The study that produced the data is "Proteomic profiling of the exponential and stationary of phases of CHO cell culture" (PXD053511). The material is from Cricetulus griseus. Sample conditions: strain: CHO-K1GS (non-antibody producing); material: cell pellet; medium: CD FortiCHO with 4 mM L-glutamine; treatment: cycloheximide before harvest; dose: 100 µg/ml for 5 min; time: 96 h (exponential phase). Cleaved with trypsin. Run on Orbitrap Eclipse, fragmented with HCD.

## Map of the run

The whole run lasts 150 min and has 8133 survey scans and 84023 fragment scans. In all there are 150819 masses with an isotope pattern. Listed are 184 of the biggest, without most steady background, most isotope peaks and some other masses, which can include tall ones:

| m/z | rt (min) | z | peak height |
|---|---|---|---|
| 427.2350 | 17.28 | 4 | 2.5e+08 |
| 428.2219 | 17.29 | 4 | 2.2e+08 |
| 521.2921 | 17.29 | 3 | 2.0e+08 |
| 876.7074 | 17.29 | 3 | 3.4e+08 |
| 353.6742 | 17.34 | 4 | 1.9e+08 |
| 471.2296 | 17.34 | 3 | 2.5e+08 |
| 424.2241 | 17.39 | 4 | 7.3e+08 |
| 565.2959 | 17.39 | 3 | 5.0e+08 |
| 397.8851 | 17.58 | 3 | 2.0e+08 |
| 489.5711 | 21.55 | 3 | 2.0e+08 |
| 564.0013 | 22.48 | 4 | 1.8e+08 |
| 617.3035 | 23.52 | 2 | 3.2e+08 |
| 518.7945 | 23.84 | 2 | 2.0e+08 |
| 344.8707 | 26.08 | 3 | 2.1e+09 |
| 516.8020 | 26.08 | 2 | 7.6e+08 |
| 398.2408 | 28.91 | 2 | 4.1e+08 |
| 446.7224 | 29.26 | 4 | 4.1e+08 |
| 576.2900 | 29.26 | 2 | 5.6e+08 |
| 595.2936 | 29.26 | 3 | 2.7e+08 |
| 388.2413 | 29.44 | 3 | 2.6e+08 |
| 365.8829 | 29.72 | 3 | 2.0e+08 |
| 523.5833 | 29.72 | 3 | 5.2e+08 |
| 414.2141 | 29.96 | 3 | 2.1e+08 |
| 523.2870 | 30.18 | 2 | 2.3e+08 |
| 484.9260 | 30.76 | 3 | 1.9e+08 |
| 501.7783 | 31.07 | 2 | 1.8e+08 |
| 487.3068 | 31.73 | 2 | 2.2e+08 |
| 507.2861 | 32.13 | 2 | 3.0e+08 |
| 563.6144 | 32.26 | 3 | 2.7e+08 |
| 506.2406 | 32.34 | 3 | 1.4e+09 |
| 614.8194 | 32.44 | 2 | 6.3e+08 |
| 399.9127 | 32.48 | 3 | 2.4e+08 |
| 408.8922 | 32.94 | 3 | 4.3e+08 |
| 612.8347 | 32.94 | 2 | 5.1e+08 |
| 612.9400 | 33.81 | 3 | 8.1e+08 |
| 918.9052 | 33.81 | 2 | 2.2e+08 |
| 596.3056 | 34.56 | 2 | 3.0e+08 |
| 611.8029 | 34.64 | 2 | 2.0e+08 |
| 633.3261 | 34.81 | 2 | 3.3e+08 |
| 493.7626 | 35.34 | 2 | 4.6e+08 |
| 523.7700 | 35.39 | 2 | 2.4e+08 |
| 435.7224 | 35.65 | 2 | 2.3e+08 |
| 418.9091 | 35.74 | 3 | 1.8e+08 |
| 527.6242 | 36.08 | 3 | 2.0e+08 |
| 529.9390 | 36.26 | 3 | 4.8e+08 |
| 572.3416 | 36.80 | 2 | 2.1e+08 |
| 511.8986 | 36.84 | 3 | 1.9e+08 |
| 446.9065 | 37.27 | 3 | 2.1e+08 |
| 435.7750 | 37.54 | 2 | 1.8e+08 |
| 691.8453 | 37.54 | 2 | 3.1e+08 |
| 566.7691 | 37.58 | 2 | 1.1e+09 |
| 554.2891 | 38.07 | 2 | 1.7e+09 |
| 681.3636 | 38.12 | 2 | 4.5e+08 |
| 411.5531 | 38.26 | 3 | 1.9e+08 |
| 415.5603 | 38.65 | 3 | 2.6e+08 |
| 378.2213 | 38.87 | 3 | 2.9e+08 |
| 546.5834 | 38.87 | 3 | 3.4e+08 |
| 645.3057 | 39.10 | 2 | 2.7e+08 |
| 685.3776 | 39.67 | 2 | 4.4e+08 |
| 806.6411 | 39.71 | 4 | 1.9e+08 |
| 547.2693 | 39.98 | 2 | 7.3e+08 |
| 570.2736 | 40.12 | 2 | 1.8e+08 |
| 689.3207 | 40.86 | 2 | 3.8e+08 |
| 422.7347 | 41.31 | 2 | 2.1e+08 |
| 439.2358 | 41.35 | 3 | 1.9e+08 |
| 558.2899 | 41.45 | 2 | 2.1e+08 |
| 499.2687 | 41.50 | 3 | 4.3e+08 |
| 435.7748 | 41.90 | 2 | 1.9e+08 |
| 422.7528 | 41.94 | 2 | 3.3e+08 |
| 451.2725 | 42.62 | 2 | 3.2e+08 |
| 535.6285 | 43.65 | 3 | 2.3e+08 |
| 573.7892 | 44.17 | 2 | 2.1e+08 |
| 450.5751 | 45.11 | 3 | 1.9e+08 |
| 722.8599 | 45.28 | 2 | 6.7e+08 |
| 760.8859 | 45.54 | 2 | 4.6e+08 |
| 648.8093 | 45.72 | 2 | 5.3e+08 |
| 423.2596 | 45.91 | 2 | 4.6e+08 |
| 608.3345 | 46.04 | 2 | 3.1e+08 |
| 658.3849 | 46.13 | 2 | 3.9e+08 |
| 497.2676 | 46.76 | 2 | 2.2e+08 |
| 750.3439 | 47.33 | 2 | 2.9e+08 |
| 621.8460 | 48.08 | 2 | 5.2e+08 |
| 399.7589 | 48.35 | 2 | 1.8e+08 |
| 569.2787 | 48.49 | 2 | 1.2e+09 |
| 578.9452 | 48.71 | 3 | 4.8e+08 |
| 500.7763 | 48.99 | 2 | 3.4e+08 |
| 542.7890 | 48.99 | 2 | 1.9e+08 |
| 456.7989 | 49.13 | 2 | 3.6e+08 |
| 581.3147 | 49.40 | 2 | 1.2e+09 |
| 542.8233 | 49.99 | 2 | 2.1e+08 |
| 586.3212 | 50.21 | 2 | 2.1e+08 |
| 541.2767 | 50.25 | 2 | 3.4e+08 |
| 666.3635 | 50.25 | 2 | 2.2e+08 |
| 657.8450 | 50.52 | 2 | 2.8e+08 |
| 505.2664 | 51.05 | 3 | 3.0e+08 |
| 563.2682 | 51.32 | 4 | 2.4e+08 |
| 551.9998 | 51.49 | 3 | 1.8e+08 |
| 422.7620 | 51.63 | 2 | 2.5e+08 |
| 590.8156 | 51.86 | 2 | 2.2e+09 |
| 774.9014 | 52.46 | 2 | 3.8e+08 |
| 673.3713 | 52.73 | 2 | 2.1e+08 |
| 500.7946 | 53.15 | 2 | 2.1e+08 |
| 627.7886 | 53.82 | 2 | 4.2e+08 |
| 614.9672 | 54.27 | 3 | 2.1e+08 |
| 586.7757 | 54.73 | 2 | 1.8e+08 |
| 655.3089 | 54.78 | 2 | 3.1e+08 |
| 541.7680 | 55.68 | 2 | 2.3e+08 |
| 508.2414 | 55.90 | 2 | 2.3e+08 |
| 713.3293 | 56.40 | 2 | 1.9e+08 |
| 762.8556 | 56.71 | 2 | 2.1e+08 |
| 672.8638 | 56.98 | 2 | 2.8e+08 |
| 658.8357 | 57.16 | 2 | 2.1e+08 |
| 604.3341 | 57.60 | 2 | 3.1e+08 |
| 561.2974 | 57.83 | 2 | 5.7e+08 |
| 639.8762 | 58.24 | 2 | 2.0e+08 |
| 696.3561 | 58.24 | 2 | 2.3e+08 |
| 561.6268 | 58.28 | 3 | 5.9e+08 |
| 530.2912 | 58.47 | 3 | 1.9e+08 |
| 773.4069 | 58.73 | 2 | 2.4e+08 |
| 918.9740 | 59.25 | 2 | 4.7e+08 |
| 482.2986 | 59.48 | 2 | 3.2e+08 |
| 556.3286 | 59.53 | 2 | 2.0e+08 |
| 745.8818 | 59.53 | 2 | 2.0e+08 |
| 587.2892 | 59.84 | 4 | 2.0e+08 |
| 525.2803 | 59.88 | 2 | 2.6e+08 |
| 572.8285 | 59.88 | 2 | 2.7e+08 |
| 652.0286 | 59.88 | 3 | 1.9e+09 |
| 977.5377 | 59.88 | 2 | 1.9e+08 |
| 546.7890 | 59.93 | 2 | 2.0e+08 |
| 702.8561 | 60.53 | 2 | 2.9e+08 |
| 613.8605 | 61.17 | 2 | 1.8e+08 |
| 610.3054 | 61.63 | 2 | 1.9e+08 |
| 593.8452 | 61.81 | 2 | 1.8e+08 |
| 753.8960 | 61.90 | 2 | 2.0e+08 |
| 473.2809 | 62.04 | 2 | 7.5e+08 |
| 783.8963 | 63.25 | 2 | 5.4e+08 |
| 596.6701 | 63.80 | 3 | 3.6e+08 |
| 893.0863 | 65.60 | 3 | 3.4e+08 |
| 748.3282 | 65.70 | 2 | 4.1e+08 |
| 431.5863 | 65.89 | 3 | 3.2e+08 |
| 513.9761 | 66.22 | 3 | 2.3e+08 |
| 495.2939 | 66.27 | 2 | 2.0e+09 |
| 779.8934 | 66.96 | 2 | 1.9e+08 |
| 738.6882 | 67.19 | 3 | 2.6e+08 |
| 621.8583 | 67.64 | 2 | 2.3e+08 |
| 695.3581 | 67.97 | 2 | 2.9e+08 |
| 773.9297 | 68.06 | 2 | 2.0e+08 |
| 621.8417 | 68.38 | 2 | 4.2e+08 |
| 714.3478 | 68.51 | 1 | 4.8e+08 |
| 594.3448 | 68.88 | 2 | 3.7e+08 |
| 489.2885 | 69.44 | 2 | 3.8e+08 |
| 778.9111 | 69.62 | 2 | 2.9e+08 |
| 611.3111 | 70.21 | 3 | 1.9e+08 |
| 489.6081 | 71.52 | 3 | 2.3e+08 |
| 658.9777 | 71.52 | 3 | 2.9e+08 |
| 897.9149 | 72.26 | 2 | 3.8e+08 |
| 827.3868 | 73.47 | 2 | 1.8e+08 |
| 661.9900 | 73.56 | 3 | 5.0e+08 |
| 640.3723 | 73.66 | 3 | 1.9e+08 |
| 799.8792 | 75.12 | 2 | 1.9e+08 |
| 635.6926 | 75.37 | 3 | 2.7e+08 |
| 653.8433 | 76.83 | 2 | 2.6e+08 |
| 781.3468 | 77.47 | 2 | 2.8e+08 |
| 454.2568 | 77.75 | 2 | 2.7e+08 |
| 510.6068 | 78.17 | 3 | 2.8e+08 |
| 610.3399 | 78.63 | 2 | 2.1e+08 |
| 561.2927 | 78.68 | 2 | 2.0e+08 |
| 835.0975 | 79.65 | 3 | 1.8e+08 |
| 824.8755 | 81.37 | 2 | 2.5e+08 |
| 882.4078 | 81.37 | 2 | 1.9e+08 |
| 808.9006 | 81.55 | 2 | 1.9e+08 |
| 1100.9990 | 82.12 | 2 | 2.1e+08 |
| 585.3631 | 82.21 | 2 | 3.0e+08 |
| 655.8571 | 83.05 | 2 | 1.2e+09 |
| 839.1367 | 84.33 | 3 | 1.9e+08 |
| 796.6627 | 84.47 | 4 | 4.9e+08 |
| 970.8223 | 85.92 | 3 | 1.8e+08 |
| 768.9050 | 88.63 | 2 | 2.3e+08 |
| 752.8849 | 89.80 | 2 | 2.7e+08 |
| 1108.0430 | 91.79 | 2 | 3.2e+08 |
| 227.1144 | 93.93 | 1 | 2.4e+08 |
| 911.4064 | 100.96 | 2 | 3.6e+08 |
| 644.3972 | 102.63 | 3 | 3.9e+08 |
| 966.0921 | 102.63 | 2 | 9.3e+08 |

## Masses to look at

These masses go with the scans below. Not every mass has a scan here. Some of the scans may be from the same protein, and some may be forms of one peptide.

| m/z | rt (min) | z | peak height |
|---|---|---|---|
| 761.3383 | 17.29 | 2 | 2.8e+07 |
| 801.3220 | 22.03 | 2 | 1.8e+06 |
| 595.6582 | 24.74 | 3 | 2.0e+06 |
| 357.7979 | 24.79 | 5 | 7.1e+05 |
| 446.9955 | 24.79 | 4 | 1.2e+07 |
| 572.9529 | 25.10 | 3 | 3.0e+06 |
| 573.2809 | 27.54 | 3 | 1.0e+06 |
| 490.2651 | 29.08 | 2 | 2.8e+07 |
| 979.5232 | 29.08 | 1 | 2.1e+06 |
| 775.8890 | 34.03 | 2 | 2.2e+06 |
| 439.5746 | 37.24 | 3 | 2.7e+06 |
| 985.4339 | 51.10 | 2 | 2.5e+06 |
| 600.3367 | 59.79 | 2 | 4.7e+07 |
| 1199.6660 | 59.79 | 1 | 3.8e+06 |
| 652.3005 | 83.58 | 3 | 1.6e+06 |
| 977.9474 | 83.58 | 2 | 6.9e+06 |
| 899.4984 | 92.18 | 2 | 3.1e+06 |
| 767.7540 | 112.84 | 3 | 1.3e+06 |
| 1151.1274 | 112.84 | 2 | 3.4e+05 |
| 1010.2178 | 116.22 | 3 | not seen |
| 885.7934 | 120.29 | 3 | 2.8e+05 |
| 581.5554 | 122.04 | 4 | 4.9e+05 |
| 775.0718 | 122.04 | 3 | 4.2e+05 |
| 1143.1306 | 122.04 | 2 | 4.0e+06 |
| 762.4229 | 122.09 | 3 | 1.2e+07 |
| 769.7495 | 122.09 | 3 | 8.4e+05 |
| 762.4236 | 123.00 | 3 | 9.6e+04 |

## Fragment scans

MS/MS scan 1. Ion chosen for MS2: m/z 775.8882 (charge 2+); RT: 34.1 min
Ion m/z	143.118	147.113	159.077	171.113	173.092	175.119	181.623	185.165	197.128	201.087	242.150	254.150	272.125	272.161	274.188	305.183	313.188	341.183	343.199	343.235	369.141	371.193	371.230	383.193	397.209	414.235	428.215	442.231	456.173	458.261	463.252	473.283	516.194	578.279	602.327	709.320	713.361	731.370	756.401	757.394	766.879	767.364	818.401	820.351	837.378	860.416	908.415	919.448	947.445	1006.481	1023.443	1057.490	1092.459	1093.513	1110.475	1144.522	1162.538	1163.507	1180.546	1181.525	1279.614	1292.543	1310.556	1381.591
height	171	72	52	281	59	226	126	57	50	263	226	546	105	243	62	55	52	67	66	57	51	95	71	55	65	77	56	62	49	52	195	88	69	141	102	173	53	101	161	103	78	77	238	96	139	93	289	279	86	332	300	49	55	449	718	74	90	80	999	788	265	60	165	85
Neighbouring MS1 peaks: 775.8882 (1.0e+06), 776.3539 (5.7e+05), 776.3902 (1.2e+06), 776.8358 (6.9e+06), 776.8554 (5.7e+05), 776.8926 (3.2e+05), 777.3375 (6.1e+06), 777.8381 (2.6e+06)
What it could be:
* GTIVSSSTSEEAQVR (secure, 99%)
Assigned peaks:
175.119 y1
274.188 y2
473.283 y4
602.327 y5
731.370 y6
818.401 y7
919.448 y8
1006.481 y9
1093.513 y10
1180.546 y11
1279.614 y12
159.077 b2
272.161 b3
371.230 b4
458.261 b5
713.361 y6-H2O
1162.538 y11-H2O
254.150 b3-H2O
343.235 a4
766.879 precursor-H2O 2+
173.092 internal EA-CO
201.087 internal EA
428.215 internal EAQV

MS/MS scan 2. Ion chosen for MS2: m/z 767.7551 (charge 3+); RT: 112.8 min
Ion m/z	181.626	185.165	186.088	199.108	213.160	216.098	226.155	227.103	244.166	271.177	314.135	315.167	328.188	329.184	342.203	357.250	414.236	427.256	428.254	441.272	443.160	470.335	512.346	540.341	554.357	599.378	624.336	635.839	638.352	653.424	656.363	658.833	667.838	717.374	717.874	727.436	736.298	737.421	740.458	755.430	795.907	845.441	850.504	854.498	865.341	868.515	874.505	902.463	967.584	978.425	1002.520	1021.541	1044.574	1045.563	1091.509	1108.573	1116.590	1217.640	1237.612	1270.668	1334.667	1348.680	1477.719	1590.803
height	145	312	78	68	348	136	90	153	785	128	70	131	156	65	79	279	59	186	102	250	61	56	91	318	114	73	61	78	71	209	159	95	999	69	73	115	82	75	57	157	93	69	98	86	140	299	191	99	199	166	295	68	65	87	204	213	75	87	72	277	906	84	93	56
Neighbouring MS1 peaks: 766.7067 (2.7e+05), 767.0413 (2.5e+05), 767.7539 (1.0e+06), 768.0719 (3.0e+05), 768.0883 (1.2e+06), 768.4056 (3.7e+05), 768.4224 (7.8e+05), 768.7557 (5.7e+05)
What it could be:
* VLVDILSQVPESM(ox)FQEILPK (secure, 98%)
Assigned peaks:
244.166 y2
357.250 y3
470.335 y4
599.378 y5
727.436 y6
874.505 y7
1021.541 y8
1108.573 y9
1237.612 y10
1334.667 y11
667.838 y11 2+
717.374 y12 2+
213.160 b2
427.256 b4
540.341 b5
653.424 b6
740.458 b7
868.515 b8
967.584 b9
226.155 y2-H2O
1044.574 y9-CH4SO
1270.668 y11-CH4SO
635.839 y11-CH4SO 2+
658.833 y11-H2O 2+
850.504 b8-H2O
185.165 a2
512.346 a5
199.108 internal PE-CO
216.098 internal SQ
227.103 internal PE
314.135 internal PES
315.167 internal SQV
328.188 internal LVD
329.184 internal LSQ
342.203 internal DIL
428.254 internal LSQV
441.272 internal LVDI
736.298 internal PESM(ox)FQ
717.874 y12 2+ iso1
Another precursor seems to contribute: GAGISLNVLEMTADDLENALKK (3+), giving b3 186.088, y10 1116.590, y11 1217.640, y12 1348.680, y13 1477.719, y14 1590.803

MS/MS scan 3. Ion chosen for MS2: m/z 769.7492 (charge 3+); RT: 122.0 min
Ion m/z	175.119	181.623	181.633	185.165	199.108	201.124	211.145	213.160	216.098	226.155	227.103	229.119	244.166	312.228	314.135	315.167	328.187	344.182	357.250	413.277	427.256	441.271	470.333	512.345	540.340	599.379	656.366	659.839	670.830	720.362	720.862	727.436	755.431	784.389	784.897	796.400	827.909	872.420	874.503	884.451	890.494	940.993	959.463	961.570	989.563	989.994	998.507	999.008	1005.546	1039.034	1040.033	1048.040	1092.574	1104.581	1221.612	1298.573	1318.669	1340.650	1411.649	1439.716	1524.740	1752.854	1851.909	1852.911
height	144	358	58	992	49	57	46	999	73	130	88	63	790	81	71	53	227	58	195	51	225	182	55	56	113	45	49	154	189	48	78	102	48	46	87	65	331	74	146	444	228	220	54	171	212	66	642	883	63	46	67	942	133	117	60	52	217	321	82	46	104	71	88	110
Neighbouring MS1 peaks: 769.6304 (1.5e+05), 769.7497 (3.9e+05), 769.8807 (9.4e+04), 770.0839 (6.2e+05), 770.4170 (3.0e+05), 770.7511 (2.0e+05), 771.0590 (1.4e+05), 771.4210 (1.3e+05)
What it could be: none found

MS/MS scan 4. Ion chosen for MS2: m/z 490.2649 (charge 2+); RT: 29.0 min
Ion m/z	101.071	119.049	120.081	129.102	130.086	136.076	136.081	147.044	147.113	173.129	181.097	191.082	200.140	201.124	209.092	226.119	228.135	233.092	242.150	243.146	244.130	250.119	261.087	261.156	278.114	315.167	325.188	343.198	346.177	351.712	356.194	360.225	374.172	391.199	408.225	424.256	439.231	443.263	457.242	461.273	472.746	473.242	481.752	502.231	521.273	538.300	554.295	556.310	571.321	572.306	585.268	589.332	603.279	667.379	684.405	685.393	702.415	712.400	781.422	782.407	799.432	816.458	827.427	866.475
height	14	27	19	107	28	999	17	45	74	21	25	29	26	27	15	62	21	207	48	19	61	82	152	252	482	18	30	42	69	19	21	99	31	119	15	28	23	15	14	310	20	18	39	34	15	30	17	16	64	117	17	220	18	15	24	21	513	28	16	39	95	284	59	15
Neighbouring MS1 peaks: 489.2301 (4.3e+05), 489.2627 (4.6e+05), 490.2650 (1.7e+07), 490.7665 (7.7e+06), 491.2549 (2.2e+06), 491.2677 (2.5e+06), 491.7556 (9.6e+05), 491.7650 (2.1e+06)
What it could be:
* YNLQTVNK (secure, 99%)
Assigned peaks:
147.113 y1
261.156 y2
360.225 y3
461.273 y4
589.332 y5
702.415 y6
351.712 y6 2+
816.458 y7
278.114 b2
391.199 b3
129.102 y1-H2O
130.086 y1-NH3
243.146 y2-H2O
244.130 y2-NH3
343.198 y3-NH3
443.263 y4-H2O
571.321 y5-H2O
572.306 y5-NH3
684.405 y6-H2O
685.393 y6-NH3
799.432 y7-NH3
261.087 b2-NH3
374.172 b3-NH3
502.231 b4-NH3
603.279 b5-NH3
250.119 a2
481.752 precursor-NH3 2+
173.129 internal TV-CO
200.140 internal NL-CO
201.124 internal TV
228.135 internal NL
242.150 internal LQ
315.167 internal TVN
356.194 internal NLQ
457.242 internal NLQT
101.071 imm(Q)
136.076 imm(Y)

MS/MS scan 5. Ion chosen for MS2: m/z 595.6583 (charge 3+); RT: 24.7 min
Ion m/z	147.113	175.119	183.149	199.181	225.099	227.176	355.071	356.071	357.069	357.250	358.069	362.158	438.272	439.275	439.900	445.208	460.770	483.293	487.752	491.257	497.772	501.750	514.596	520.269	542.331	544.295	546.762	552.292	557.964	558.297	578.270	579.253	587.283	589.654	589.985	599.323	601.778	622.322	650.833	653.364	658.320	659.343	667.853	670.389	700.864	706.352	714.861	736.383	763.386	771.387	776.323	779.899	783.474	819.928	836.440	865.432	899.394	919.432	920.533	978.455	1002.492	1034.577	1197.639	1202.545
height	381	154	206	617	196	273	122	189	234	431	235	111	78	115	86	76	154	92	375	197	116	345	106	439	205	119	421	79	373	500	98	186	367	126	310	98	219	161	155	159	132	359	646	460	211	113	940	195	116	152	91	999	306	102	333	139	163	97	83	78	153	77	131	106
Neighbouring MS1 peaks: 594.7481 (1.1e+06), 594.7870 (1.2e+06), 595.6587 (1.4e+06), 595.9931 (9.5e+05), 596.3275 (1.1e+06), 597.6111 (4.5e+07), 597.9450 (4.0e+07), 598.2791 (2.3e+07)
What it could be:
* ILSHHYNHLQGQPIK (secure, 99%)
Assigned peaks:
147.113 y1
357.250 y3
542.331 y5
670.389 y6
783.474 y7
920.533 y8
460.770 y8 2+
1034.577 y9
1197.639 y10
599.323 y10 2+
667.853 y11 2+
736.383 y12 2+
491.257 y12 3+
779.899 y13 2+
520.269 y13 3+
836.440 y14 2+
557.964 y14 3+
227.176 b2
865.432 b7
1002.492 b8
501.750 b8 2+
558.297 b9 2+
622.322 b10 2+
650.833 b11 2+
714.861 b12 2+
763.386 b13 2+
819.928 b14 2+
653.364 y6-NH3
659.343 y11-NH3 2+
771.387 y13-NH3 2+
706.352 b12-NH3 2+
199.181 a2
589.654 precursor-H2O 3+
589.985 precursor-NH3 3+
225.099 internal SH
362.158 internal SHH

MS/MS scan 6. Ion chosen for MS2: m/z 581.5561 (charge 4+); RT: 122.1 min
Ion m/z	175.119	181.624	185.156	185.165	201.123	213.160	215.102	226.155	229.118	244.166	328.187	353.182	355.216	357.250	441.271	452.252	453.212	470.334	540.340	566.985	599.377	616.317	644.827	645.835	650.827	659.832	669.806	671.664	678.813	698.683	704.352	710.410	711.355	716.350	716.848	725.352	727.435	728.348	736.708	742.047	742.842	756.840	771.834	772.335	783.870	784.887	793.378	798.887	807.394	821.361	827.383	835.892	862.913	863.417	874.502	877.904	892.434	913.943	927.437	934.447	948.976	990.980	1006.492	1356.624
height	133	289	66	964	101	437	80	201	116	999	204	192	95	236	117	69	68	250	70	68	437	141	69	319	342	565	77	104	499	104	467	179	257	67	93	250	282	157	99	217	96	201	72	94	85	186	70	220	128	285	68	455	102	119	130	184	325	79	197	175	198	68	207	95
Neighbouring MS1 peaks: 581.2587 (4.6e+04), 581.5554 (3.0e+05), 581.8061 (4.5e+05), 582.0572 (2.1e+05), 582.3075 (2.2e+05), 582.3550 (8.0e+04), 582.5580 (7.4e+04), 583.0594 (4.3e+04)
Against scan 2, the neutral mass is about 21.95 Da heavier. The peaks in common include that scan's b2, b5, y2, y3, y4, y5, y6 and y7. Moved by the same mass, divided by the ion's charge: that scan's y11 to 1356.624, y11 2+ to 678.813, y12 2+ to 728.348.
What it could be:
* VLVDILSQVPESMFQEILPK and a calcium ion in place of two protons (+37.947 Da), position not fixed by the fragments (probable, 90%)
Assigned peaks:
244.166 y2
357.250 y3
470.334 y4
599.377 y5
727.435 y6
874.502 y7
1356.624 y11
678.813 y11 2+
728.348 y12 2+
835.892 y14 2+
892.434 y15 2+
948.976 y16 2+
1006.492 y17 2+
213.160 b2
540.340 b5
226.155 y2-H2O
710.410 y6-NH3
355.216 y6-H2O 2+
669.806 y11-H2O 2+
783.870 y13-NH3 2+
827.383 y14-NH3 2+
185.165 a2
201.123 internal LS
215.102 internal VD
229.118 internal DI
328.187 internal LVD
441.271 internal LVDI

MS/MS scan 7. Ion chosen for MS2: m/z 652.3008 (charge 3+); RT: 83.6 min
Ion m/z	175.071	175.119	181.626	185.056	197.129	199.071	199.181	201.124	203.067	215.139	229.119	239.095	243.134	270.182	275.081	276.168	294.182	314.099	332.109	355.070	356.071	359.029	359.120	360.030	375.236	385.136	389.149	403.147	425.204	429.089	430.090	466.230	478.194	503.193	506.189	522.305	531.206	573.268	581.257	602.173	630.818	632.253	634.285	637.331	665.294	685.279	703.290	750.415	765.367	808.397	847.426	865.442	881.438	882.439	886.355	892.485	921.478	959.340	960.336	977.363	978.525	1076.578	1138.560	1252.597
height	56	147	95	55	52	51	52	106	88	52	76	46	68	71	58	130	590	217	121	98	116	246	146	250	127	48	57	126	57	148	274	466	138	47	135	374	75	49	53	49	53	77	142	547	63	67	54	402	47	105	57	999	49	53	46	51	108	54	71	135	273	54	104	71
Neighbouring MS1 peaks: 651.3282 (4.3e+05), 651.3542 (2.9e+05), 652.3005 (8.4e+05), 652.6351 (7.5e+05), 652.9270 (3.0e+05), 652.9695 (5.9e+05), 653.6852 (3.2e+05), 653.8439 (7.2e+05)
What it could be:
* DSEAQTANC(cam)LDLDFVTR (secure, 99%)
Assigned peaks:
175.119 y1
276.168 y2
375.236 y3
522.305 y4
637.331 y5
750.415 y6
865.442 y7
978.525 y8
1138.560 y9
1252.597 y10
203.067 b2
332.109 b3
403.147 b4
531.206 b5
632.253 b6
703.290 b7
977.363 b9
847.426 y7-H2O
185.056 b2-H2O
314.099 b3-H2O
385.136 b4-H2O
685.279 b7-H2O
960.336 b9-NH3
175.071 a2
201.124 internal VT
229.119 internal LD
275.081 internal NC(cam)
389.149 internal C(cam)LD
503.193 internal NC(cam)LD

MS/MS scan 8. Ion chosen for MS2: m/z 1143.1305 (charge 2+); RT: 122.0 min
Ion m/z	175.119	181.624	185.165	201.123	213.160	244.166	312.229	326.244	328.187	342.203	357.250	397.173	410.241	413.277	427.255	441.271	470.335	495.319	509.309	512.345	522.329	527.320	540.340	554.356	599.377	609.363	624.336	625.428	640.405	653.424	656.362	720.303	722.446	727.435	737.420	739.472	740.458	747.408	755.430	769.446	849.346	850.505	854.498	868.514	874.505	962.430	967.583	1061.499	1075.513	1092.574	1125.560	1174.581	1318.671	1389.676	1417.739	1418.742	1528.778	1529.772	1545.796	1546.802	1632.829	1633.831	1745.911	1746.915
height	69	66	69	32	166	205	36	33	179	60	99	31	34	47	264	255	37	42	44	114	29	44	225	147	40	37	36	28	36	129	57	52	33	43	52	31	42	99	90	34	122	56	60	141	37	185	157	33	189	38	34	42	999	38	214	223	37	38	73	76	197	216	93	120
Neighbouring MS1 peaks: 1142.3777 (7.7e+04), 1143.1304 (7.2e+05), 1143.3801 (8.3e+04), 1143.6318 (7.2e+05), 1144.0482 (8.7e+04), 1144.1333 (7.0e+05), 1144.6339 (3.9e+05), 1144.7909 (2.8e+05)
Relative to scan 2, this peptide measures about 16.00 Da lighter. Shared peaks include that scan's b8, b9, y2, y3, y4, y5, y6 and y7. Moved by the same mass: scan 2's y9 to 1092.574, y11 to 1318.671.
What it could be:
* VLVDILSQVPESMFQEILPK (secure, 99%)
Assigned peaks:
244.166 y2
357.250 y3
470.335 y4
599.377 y5
727.435 y6
874.505 y7
1092.574 y9
1318.671 y11
1417.739 y12
1545.796 y13
1632.829 y14
1745.911 y15
213.160 b2
312.229 b3
427.255 b4
540.340 b5
653.424 b6
740.458 b7
868.514 b8
967.583 b9
1528.778 y13-NH3
522.329 b5-H2O
722.446 b7-H2O
850.505 b8-H2O
185.165 a2
512.345 a5
625.428 a6
201.123 internal LS
328.187 internal LVD
342.203 internal DIL
441.271 internal LVDI
720.303 internal PESMFQ
1418.742 y12 iso1
1529.772 y13-NH3 iso1
1546.802 y13 iso1
1633.831 y14 iso1
1746.915 y15 iso1

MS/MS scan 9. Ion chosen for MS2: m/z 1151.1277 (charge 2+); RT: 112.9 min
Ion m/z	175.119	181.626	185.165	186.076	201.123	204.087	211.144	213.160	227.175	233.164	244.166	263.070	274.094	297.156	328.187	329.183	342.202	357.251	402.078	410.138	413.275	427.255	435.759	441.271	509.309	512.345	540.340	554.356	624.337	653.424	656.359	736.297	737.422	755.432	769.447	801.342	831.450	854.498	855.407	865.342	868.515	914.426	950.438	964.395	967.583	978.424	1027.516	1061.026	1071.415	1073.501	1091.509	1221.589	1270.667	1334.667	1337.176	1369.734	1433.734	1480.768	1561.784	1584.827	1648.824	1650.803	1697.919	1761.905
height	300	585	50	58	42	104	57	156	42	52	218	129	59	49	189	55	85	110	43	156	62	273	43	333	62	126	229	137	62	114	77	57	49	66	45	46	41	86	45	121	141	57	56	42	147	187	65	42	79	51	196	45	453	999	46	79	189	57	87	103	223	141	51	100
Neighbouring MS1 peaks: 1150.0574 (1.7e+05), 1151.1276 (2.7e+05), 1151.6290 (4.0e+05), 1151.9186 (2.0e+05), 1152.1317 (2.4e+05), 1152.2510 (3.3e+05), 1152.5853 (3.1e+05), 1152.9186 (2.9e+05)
The same neutral mass as scan 2, at another charge and at about the same time. Recurring here: that scan's b4, b5, b6, b8, b9, y2, y3 and y11.
What it could be:
* VLVDILSQVPESM(ox)FQEILPK (probable, 90%)
Assigned peaks:
244.166 y2
357.251 y3
1334.667 y11
1433.734 y12
1561.784 y13
1648.824 y14
1761.905 y15
213.160 b2
427.255 b4
540.340 b5
653.424 b6
868.515 b8
967.583 b9
1270.667 y11-CH4SO
1369.734 y12-CH4SO
1584.827 y14-CH4SO
1697.919 y15-CH4SO
185.165 a2
512.345 a5
328.187 internal LVD
329.183 internal LSQ
342.202 internal DIL
441.271 internal LVDI
736.297 internal PESM(ox)FQ

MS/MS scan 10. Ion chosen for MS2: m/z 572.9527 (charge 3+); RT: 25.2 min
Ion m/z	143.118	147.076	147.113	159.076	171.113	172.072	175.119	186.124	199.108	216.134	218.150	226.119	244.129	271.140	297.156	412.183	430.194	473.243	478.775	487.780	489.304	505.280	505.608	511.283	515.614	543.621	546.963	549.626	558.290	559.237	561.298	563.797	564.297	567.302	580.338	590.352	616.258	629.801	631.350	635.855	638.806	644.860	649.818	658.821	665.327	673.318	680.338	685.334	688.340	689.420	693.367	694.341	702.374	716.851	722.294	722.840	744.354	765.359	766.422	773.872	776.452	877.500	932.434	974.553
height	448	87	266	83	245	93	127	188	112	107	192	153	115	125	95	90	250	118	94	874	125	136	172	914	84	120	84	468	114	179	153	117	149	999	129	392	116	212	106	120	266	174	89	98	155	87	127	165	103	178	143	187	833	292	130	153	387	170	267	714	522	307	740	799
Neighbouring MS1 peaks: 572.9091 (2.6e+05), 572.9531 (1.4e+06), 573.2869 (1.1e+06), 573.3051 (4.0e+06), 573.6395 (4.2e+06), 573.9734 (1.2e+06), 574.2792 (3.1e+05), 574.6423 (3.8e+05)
What it could be:
* AVNGVESKPLSSDEER (probable, 90%)
Assigned peaks:
175.119 y1
722.294 y6
932.434 y8
638.806 y11 2+
688.340 y12 2+
716.851 y13 2+
773.872 y14 2+
171.113 b2
629.801 y11-H2O 2+
765.359 y14-NH3 2+
143.118 a2
271.140 internal VNG
Another precursor seems to contribute: ADKDEGKPTSVTSALAK (3+), giving y1 147.113, y2 218.150, b4 430.194, y5 489.304, b5 559.237, y6 590.352, b6 616.258, y7 689.420, b7 744.354, y8 776.452, y9 877.500, y10 974.553

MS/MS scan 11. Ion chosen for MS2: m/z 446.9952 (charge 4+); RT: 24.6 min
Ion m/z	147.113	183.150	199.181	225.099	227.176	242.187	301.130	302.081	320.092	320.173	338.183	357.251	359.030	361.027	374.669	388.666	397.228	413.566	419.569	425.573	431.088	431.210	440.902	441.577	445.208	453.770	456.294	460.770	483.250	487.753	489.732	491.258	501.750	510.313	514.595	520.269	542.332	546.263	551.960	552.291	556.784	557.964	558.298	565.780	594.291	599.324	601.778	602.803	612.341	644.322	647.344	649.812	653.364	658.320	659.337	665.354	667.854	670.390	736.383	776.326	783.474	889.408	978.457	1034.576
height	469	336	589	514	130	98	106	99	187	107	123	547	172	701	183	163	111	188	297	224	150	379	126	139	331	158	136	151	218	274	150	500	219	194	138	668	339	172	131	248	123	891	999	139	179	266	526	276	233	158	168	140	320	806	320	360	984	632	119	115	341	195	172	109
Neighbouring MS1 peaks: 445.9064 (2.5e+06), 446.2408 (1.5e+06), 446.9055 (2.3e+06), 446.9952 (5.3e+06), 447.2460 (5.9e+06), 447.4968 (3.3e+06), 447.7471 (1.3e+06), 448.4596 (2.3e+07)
Same neutral mass as scan 5, at another charge and at about the same time. The peaks in common include scan 5's y8 2+, y9, y10 2+, y11 2+, y12 2+, y12 3+, y13 3+ and y14 3+.
What it could be:
* ILSHHYNHLQGQPIK (secure, 99%)
Assigned peaks:
147.113 y1
357.251 y3
542.332 y5
670.390 y6
783.474 y7
460.770 y8 2+
1034.576 y9
599.324 y10 2+
667.854 y11 2+
736.383 y12 2+
491.258 y12 3+
520.269 y13 3+
557.964 y14 3+
227.176 b2
501.750 b8 2+
558.298 b9 2+
242.187 y2-H2O
653.364 y6-NH3
659.337 y11-NH3 2+
199.181 a2
225.099 internal SH
301.130 internal HY
320.173 internal LSH-H2O
338.183 internal LSH

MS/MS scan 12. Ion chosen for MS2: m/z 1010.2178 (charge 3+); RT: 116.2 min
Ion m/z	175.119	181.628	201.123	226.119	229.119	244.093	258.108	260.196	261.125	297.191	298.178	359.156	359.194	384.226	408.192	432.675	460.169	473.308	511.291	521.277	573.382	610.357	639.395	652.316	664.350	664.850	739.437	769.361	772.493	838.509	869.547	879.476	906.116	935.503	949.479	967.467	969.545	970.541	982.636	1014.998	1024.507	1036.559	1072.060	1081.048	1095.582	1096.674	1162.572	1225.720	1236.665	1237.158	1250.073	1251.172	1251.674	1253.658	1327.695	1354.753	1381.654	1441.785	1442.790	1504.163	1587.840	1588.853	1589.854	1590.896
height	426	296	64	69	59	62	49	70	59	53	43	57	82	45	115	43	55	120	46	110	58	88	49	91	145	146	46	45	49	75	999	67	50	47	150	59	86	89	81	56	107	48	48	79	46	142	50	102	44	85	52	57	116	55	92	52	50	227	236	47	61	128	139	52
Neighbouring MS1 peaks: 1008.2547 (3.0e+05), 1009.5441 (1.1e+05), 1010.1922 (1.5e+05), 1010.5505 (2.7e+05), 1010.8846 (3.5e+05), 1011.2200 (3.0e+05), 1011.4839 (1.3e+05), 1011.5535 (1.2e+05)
What it could be:
* VPAKLESLMGSVDLFSEENIPSLVNVLK (probable, 90%)
Assigned peaks:
260.196 y2
473.308 y4
772.493 y7
869.547 y8
982.636 y9
1096.674 y10
1225.720 y11
1354.753 y12
1441.785 y13
1588.853 y14
838.509 b8
969.545 b9
1327.695 b13
664.350 b13 2+
1587.840 b15
1095.582 b11-H2O
1014.998 b19-H2O 2+
297.191 internal PAK
298.178 internal IPS
359.156 internal GSVD
460.169 internal SEEN
511.291 internal PSLVN
610.357 internal PSLVNV
664.850 b13 2+ iso1
970.541 b9 iso1
1442.790 y13 iso1
1589.854 y14 iso1

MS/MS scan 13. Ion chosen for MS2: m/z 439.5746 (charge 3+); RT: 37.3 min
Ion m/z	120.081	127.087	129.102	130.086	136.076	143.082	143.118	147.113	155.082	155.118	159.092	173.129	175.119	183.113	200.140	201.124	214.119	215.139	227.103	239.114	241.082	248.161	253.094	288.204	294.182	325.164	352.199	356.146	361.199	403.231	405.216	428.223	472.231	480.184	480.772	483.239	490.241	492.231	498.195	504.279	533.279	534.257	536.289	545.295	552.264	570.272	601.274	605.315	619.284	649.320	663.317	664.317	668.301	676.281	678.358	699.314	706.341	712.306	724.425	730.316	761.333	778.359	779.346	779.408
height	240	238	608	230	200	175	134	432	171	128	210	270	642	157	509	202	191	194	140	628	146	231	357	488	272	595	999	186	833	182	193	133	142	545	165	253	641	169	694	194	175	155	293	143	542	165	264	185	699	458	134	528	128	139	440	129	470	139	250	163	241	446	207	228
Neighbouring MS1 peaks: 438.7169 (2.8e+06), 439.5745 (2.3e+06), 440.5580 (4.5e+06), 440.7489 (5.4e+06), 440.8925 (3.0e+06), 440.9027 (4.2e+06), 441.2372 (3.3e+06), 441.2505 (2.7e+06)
What it could be:
* NIELNKLDETK (probable, 90%)
Assigned peaks:
147.113 y1
248.161 y2
492.231 y4
605.315 y5
480.772 y8 2+
545.295 y9 2+
129.102 y1-H2O
130.086 y1-NH3
536.289 y9-H2O 2+
200.140 a2
Another precursor seems to contribute: THLMSEEEWR (3+), giving y1 175.119, b2 239.114, b3 352.199, y2 361.199, b4 483.239, y3 490.241, b5 570.272, y4 619.284, b6 699.314

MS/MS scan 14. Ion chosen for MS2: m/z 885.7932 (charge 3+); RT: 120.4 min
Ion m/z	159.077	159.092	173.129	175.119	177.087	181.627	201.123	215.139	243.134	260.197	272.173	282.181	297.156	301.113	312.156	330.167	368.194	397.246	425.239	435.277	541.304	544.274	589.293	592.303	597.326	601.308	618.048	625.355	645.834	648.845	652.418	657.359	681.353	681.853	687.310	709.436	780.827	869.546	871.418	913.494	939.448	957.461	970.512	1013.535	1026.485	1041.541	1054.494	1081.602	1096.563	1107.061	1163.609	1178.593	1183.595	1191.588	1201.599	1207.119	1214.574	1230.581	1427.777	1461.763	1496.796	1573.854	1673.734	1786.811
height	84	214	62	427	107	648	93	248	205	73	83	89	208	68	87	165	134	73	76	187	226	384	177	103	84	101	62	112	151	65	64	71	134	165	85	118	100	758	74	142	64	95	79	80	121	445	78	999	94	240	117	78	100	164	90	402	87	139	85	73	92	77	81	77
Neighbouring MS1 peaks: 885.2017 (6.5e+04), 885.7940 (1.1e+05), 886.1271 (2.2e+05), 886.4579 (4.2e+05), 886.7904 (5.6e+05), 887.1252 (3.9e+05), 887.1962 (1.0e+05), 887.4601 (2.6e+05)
What it could be:
* LESLMGSVDLFSEENIPSLVNVLK and a sodium ion in place of a proton (+21.982 Da), position not fixed by the fragments (uncertain, 40%)
Assigned peaks:
260.197 y2
869.546 y8
435.277 y8 2+
1041.541 y19 2+
1107.061 y20 2+
1163.609 y21 2+
1207.119 y22 2+
243.134 b2
330.167 b3
1214.574 b11
1673.734 b15
1786.811 b16
312.156 b3-H2O
425.239 b4-H2O
215.139 a2
397.246 internal PSLV

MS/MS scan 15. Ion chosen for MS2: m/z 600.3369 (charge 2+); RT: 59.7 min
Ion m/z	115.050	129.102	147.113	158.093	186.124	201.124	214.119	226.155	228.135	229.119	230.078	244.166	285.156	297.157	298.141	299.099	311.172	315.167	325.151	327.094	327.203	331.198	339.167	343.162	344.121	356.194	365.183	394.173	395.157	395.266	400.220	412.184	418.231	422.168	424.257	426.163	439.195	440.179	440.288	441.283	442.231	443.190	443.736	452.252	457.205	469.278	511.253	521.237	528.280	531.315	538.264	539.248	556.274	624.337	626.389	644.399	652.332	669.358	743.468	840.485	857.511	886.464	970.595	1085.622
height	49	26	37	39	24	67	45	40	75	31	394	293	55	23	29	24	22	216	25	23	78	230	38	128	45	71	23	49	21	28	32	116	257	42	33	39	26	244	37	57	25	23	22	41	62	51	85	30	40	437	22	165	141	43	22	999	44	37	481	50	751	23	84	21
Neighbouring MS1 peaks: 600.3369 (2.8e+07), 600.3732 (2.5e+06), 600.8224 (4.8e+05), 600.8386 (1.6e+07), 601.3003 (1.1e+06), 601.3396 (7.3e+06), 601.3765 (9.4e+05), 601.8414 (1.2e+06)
What it could be:
* GGDLNVILSSPK (secure, 99%)
Assigned peaks:
147.113 y1
244.166 y2
331.198 y3
418.231 y4
531.315 y5
644.399 y6
743.468 y7
857.511 y8
970.595 y9
1085.622 y10
115.050 b2
230.078 b3
343.162 b4
457.205 b5
556.274 b6
669.358 b7
129.102 y1-H2O
226.155 y2-H2O
400.220 y4-H2O
626.389 y6-H2O
840.485 y8-NH3
325.151 b4-H2O
439.195 b5-H2O
440.179 b5-NH3
538.264 b6-H2O
539.248 b6-NH3
652.332 b7-NH3
315.167 a4
528.280 a6
186.124 internal NV-CO
201.124 internal LS
214.119 internal NV
228.135 internal LN
229.119 internal DL
327.203 internal LNV
440.288 internal LNVI
442.231 internal DLNV

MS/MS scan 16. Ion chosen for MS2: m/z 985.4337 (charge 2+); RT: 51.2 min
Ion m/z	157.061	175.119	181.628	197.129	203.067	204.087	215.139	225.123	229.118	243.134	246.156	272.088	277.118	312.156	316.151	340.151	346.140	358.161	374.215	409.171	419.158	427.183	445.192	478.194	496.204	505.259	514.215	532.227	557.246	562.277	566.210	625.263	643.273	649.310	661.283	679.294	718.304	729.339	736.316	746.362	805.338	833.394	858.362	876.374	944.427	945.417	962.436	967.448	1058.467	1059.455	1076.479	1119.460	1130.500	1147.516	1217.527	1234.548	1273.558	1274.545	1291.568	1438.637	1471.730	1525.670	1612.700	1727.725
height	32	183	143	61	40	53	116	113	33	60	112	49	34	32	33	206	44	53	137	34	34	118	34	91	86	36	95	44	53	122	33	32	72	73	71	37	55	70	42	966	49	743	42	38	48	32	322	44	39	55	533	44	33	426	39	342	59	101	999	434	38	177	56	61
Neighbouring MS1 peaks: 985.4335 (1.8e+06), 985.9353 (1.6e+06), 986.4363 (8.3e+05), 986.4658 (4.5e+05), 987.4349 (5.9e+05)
What it could be:
* ELDSSFGSANESPSGMQAR (secure, 99%)
Assigned peaks:
175.119 y1
246.156 y2
374.215 y3
505.259 y4
562.277 y5
649.310 y6
746.362 y7
833.394 y8
962.436 y9
1076.479 y10
1147.516 y11
1234.548 y12
1291.568 y13
1438.637 y14
1525.670 y15
1612.700 y16
1727.725 y17
243.134 b2
358.161 b3
445.192 b4
532.227 b5
679.294 b6
736.316 b7
729.339 y7-NH3
944.427 y9-H2O
945.417 y9-NH3
1058.467 y10-H2O
1059.455 y10-NH3
1130.500 y11-NH3
1217.527 y12-NH3
1273.558 y13-H2O
1274.545 y13-NH3
225.123 b2-H2O
340.151 b3-H2O
427.183 b4-H2O
514.215 b5-H2O
661.283 b6-H2O
718.304 b7-H2O
805.338 b8-H2O
876.374 b9-H2O
1119.460 b11-H2O
215.139 a2
203.067 internal DS
229.118 internal LD
316.151 internal LDS

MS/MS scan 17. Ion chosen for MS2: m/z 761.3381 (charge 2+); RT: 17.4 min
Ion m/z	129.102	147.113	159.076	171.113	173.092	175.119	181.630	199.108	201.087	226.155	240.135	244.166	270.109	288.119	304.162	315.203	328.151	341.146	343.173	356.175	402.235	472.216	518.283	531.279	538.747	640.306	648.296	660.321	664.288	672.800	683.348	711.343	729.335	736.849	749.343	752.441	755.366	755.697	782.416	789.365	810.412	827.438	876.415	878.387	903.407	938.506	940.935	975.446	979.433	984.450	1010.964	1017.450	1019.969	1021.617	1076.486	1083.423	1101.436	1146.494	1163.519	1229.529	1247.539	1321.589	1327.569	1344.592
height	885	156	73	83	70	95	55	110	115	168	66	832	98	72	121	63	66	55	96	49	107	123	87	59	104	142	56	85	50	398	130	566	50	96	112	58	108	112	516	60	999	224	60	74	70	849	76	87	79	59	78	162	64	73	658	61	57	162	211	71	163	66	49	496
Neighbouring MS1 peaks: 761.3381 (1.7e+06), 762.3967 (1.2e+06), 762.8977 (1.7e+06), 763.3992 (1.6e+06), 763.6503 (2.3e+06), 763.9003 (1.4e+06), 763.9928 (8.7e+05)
What it could be:
* AESASPTETTQDER (secure, 99%)
Assigned peaks:
175.119 y1
304.162 y2
648.296 y5
749.343 y6
878.387 y7
979.433 y8
1076.486 y9
538.747 y9 2+
1163.519 y10
1321.589 y12
201.087 b2
288.119 b3
1146.494 y10-NH3
270.109 b3-H2O
341.146 b4-H2O
173.092 a2

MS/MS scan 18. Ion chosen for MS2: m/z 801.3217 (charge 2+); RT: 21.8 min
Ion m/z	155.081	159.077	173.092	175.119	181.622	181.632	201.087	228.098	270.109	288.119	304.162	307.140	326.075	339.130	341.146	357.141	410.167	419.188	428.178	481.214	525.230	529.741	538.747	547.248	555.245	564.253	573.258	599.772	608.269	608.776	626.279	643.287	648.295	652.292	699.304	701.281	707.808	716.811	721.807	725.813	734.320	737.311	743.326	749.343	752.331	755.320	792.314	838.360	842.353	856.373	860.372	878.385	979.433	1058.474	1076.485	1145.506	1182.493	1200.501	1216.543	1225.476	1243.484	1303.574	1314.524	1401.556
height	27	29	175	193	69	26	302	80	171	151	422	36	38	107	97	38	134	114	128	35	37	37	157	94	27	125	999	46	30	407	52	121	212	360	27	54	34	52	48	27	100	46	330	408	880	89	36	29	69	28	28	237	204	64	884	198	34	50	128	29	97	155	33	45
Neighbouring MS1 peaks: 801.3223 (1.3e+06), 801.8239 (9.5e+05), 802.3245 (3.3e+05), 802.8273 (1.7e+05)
Relative to scan 17, this peptide measures about 79.97 Da heavier. Recurring here: scan 17's y1, y2, y5, y6, y7, y8, y9 and y9 2+. Moved by the same mass: that scan's y10 to 1243.484, y12 to 1401.556.
What it could be:
* AESAS(ph)PTETTQDER (secure, 99%)
Assigned peaks:
175.119 y1
304.162 y2
419.188 y3
547.248 y4
648.295 y5
749.343 y6
878.385 y7
979.433 y8
1076.485 y9
538.747 y9 2+
1243.484 y10
1314.524 y11
1401.556 y12
701.281 y12 2+
201.087 b2
288.119 b3
860.372 y7-H2O
481.214 y8-H2O 2+
1058.474 y9-H2O
529.741 y9-H2O 2+
1145.506 y10-H3PO4
1225.476 y10-H2O
573.258 y10-H3PO4 2+
1216.543 y11-H3PO4
608.776 y11-H3PO4 2+
1303.574 y12-H3PO4
652.292 y12-H3PO4 2+
716.811 y13-H3PO4 2+
270.109 b3-H2O
341.146 b4-H2O
428.178 b5-H3PO4
525.230 b6-H3PO4
626.279 b7-H3PO4
755.320 b8-H3PO4
856.373 b9-H3PO4
1200.501 b12-H3PO4
173.092 a2
752.331 precursor-H3PO4 2+
792.314 precursor-H2O 2+
159.077 internal SA
326.075 internal SAS(ph)

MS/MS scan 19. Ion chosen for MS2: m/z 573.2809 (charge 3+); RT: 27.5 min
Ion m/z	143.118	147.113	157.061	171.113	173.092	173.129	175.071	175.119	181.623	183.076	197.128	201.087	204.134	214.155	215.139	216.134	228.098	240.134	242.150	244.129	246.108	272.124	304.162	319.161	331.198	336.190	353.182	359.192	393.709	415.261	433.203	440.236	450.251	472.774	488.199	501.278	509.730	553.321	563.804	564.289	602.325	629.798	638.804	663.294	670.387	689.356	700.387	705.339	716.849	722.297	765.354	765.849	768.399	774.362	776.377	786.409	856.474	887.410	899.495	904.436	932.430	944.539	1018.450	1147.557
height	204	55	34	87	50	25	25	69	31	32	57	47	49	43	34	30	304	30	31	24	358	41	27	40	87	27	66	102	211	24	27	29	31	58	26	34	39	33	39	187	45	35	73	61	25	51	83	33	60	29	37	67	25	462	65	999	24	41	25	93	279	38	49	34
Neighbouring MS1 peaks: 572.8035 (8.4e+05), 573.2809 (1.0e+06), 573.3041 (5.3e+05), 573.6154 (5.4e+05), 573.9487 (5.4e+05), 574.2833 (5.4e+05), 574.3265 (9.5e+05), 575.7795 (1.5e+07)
Compared with scan 10, the neutral mass is about 0.98 Da heavier. Recurring here: scan 10's b2, y1, y6, y8, y11 2+ and y13 2+. Shifted by that mass, divided by the ion's charge: that scan's y14 2+ to 774.362.
What it could be:
* AVN(deam)GVESKPLSSDEER (secure, 99%)
Assigned peaks:
175.119 y1
304.162 y2
433.203 y3
722.297 y6
932.430 y8
1147.557 y10
638.804 y11 2+
716.849 y13 2+
774.362 y14 2+
171.113 b2
629.798 y11-H2O 2+
765.354 y14-H2O 2+
765.849 y14-NH3 2+
143.118 a2
157.061 internal SS-H2O
175.071 internal SS
216.134 internal SK
272.124 internal VN(deam)G

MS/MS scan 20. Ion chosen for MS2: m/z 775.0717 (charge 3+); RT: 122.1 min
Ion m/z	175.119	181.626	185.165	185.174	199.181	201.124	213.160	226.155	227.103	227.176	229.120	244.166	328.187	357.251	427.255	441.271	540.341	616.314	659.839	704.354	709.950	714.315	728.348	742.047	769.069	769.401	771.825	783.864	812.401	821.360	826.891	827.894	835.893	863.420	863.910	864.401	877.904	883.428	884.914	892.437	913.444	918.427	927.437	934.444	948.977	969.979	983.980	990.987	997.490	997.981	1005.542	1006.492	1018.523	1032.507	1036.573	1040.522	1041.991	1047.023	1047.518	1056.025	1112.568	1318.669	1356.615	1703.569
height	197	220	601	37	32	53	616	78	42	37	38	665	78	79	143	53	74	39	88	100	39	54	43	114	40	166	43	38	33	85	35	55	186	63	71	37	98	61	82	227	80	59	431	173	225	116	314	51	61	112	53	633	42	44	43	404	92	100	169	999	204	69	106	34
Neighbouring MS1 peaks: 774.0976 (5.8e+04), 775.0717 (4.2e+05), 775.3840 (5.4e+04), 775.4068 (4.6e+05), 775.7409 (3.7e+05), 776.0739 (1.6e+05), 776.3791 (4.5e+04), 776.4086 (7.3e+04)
The same neutral mass as scan 6, at another charge and at about the same time. The peaks in common include scan 6's y2, y3, y11, y12 2+, y14 2+, y15 2+, y16 2+ and y17 2+.
What it could be:
* VLVDILSQVPESMFQEILPK, carrying a calcium ion in place of two protons (+37.947 Da) at an undetermined site (probable, 90%)
Assigned peaks:
244.166 y2
357.251 y3
1005.542 y8
1356.615 y11
728.348 y12 2+
835.893 y14 2+
892.437 y15 2+
948.977 y16 2+
1006.492 y17 2+
1056.025 y18 2+
704.354 y18 3+
1112.568 y19 2+
742.047 y19 3+
213.160 b2
427.255 b4
540.341 b5
1318.669 b12
226.155 y2-H2O
783.864 y13-NH3 2+
826.891 y14-H2O 2+
883.428 y15-H2O 2+
997.490 y17-H2O 2+
997.981 y17-NH3 2+
1047.023 y18-H2O 2+
1047.518 y18-NH3 2+
185.165 a2
769.069 precursor-H2O 3+
769.401 precursor-NH3 3+
199.181 internal IL-CO
201.124 internal LS
227.176 internal IL
229.120 internal DI
328.187 internal LVD
441.271 internal LVDI

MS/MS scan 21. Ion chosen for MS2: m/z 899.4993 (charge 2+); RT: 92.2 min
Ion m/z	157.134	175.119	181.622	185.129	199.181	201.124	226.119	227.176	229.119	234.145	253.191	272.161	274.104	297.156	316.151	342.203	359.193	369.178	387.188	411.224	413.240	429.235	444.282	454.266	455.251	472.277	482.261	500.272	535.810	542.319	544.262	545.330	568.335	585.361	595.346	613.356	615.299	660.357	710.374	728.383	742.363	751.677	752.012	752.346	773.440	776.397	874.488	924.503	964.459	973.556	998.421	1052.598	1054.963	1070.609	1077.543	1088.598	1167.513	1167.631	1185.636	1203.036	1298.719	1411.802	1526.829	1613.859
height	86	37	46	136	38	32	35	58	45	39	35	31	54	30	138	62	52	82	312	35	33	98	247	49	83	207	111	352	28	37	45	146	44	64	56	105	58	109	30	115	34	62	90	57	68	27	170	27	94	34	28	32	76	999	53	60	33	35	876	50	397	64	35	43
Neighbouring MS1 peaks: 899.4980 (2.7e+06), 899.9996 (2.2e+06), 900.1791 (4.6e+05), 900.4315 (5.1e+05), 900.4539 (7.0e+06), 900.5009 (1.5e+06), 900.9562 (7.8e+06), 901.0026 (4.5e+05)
What it could be:
* LASDLIDPVTLDTPLSK (secure, 99%)
Assigned peaks:
234.145 y2
444.282 y4
545.330 y5
660.357 y6
773.440 y7
874.488 y8
973.556 y9
1070.609 y10
535.810 y10 2+
1185.636 y11
1298.719 y12
1411.802 y13
1526.829 y14
1613.859 y15
185.129 b2
272.161 b3
387.188 b4
500.272 b5
613.356 b6
728.383 b7
924.503 b9
429.235 y8-NH3 2+
1052.598 y10-H2O
1167.631 y11-H2O
369.178 b4-H2O
482.261 b5-H2O
595.346 b6-H2O
710.374 b7-H2O
157.134 a2
359.193 a4
472.277 a5
585.361 a6
199.181 internal LI-CO
201.124 internal VT
227.176 internal LI
229.119 internal DL
274.104 internal ASD
316.151 internal SDL
342.203 internal DLI

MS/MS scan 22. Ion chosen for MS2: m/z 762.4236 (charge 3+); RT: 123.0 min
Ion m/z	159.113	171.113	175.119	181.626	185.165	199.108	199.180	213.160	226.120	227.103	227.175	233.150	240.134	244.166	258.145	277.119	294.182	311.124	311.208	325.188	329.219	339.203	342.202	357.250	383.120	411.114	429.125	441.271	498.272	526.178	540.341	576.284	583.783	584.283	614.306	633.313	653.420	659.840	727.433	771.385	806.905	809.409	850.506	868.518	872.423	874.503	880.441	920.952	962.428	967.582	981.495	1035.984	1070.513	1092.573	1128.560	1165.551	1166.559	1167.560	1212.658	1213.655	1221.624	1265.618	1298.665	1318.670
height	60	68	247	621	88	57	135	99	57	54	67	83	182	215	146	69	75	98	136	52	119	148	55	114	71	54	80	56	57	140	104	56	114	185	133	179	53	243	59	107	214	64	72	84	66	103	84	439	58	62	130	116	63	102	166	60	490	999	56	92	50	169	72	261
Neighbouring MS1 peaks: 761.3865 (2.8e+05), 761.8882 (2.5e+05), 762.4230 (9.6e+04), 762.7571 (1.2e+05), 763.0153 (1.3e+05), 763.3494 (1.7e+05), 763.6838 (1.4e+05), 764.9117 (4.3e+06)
The same neutral mass as scan 8, in a different charge state. Shared peaks include scan 8's b8, b9, y2, y3, y6, y7, y9 and y11.
What it could be:
* VLVDILSQVPESMFQEILPK (secure, 99%)
Assigned peaks:
244.166 y2
357.250 y3
727.433 y6
874.503 y7
1092.573 y9
1221.624 y10
1318.670 y11
659.840 y11 2+
213.160 b2
540.341 b5
653.420 b6
868.518 b8
967.582 b9
850.506 b8-H2O
185.165 a2
Another precursor seems to contribute: ESDDPMAYIHFTAEGEVTFK (3+), giving y2 294.182, y7 809.409, y8 880.441, y9 981.495, y10 1128.560, y11 1265.618

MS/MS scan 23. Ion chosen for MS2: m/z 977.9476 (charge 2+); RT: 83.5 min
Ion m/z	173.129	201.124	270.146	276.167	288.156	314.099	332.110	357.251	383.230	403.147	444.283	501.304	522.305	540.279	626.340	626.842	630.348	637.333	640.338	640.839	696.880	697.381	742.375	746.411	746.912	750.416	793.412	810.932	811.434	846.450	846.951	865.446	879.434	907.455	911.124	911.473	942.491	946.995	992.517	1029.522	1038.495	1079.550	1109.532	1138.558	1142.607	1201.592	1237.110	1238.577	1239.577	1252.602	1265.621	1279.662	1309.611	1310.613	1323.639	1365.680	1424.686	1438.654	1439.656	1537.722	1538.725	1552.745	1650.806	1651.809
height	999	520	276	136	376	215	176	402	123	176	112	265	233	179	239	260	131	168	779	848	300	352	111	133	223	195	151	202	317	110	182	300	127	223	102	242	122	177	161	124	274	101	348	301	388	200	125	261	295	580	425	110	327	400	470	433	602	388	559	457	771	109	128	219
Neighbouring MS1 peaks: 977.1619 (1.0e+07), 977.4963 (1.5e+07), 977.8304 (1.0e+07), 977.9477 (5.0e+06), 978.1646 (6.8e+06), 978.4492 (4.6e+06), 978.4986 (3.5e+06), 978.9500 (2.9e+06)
Same neutral mass as scan 7, at another charge and at about the same time. Recurring here: scan 7's b4, y2, y4, y5, y6, y7, y9 and y10.
What it could be:
* DSEAQTANC(cam)LDLDFVTR (secure, 99%)
Assigned peaks:
276.167 y2
522.305 y4
637.333 y5
750.416 y6
865.446 y7
1138.558 y9
1252.602 y10
1323.639 y11
1424.686 y12
1552.745 y13
332.110 b3
403.147 b4
314.099 b3-H2O

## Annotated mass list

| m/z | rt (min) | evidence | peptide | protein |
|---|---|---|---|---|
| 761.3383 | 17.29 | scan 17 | AESASPTETTQDER | Mybbp1a |
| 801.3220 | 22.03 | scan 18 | AESAS(ph)PTETTQDER | Mybbp1a |
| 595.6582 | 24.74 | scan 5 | ILSHHYNHLQGQPIK | Mybbp1a |
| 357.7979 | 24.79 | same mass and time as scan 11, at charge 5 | ILSHHYNHLQGQPIK | Mybbp1a |
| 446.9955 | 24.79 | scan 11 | ILSHHYNHLQGQPIK | Mybbp1a |
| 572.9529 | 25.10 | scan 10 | AVNGVESKPLSSDEER | Rif1 |
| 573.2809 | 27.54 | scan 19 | AVN(deam)GVESKPLSSDEER | Rif1 |
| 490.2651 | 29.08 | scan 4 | YNLQTVNK | Mybbp1a |
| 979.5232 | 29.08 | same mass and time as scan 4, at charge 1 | YNLQTVNK | Mybbp1a |
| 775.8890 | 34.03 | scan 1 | GTIVSSSTSEEAQVR | Rif1 |
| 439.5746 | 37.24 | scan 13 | NIELNKLDETK | Rif1 |
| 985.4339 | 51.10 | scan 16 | ELDSSFGSANESPSGMQAR | Rif1 |
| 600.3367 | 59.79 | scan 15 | GGDLNVILSSPK | Mybbp1a |
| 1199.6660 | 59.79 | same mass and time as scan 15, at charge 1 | GGDLNVILSSPK | Mybbp1a |
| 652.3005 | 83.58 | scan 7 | DSEAQTANC(cam)LDLDFVTR | a variant or close relative of Mybbp1a |
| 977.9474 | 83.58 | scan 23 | DSEAQTANC(cam)LDLDFVTR | a variant or close relative of Mybbp1a |
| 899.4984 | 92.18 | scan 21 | LASDLIDPVTLDTPLSK | Rif1 |
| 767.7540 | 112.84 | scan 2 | VLVDILSQVPESM(ox)FQEILPK | Mybbp1a |
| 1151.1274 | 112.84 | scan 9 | VLVDILSQVPESM(ox)FQEILPK | Mybbp1a |
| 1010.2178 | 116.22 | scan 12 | VPAKLESLMGSVDLFSEENIPSLVNVLK | Mybbp1a |
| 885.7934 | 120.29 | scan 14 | LESLMGSVDLFSEENIPSLVNVLK and a sodium ion in place of a proton (+21.982 Da), position not fixed by the fragments (only a guess) | Mybbp1a, if the peptide is right |
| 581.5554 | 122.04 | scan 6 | VLVDILSQVPESMFQEILPK with a calcium ion in place of two protons (+37.947 Da); the site is not settled | Mybbp1a |
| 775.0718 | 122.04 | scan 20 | VLVDILSQVPESMFQEILPK with a calcium ion in place of two protons (+37.947 Da); the site is not settled | Mybbp1a |
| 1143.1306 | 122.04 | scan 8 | VLVDILSQVPESMFQEILPK | Mybbp1a |
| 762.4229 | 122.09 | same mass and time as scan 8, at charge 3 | VLVDILSQVPESMFQEILPK | Mybbp1a |
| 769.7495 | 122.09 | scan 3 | unknown | - |
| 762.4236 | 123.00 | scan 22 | VLVDILSQVPESMFQEILPK | Mybbp1a |

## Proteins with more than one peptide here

- Scans 1, 10, 13, 16, 19 and 21: 5 peptides of Telomere-associated protein RIF1 (Rif1, A0A9J7G6T6). These scans cover residues 2002-2016, 2045-2055, 2107-2125 and 2341-2373 of its 2429 residues.
- Scans 2, 4, 5, 6, 7, 8, 9, 11, 12, 15, 17, 18, 20, 22 and 23: 7 peptides of Myb-binding protein 1A isoform X3 (Mybbp1a, A0A9J7GDD4) or of its close relatives. Scan 14 may belong here too.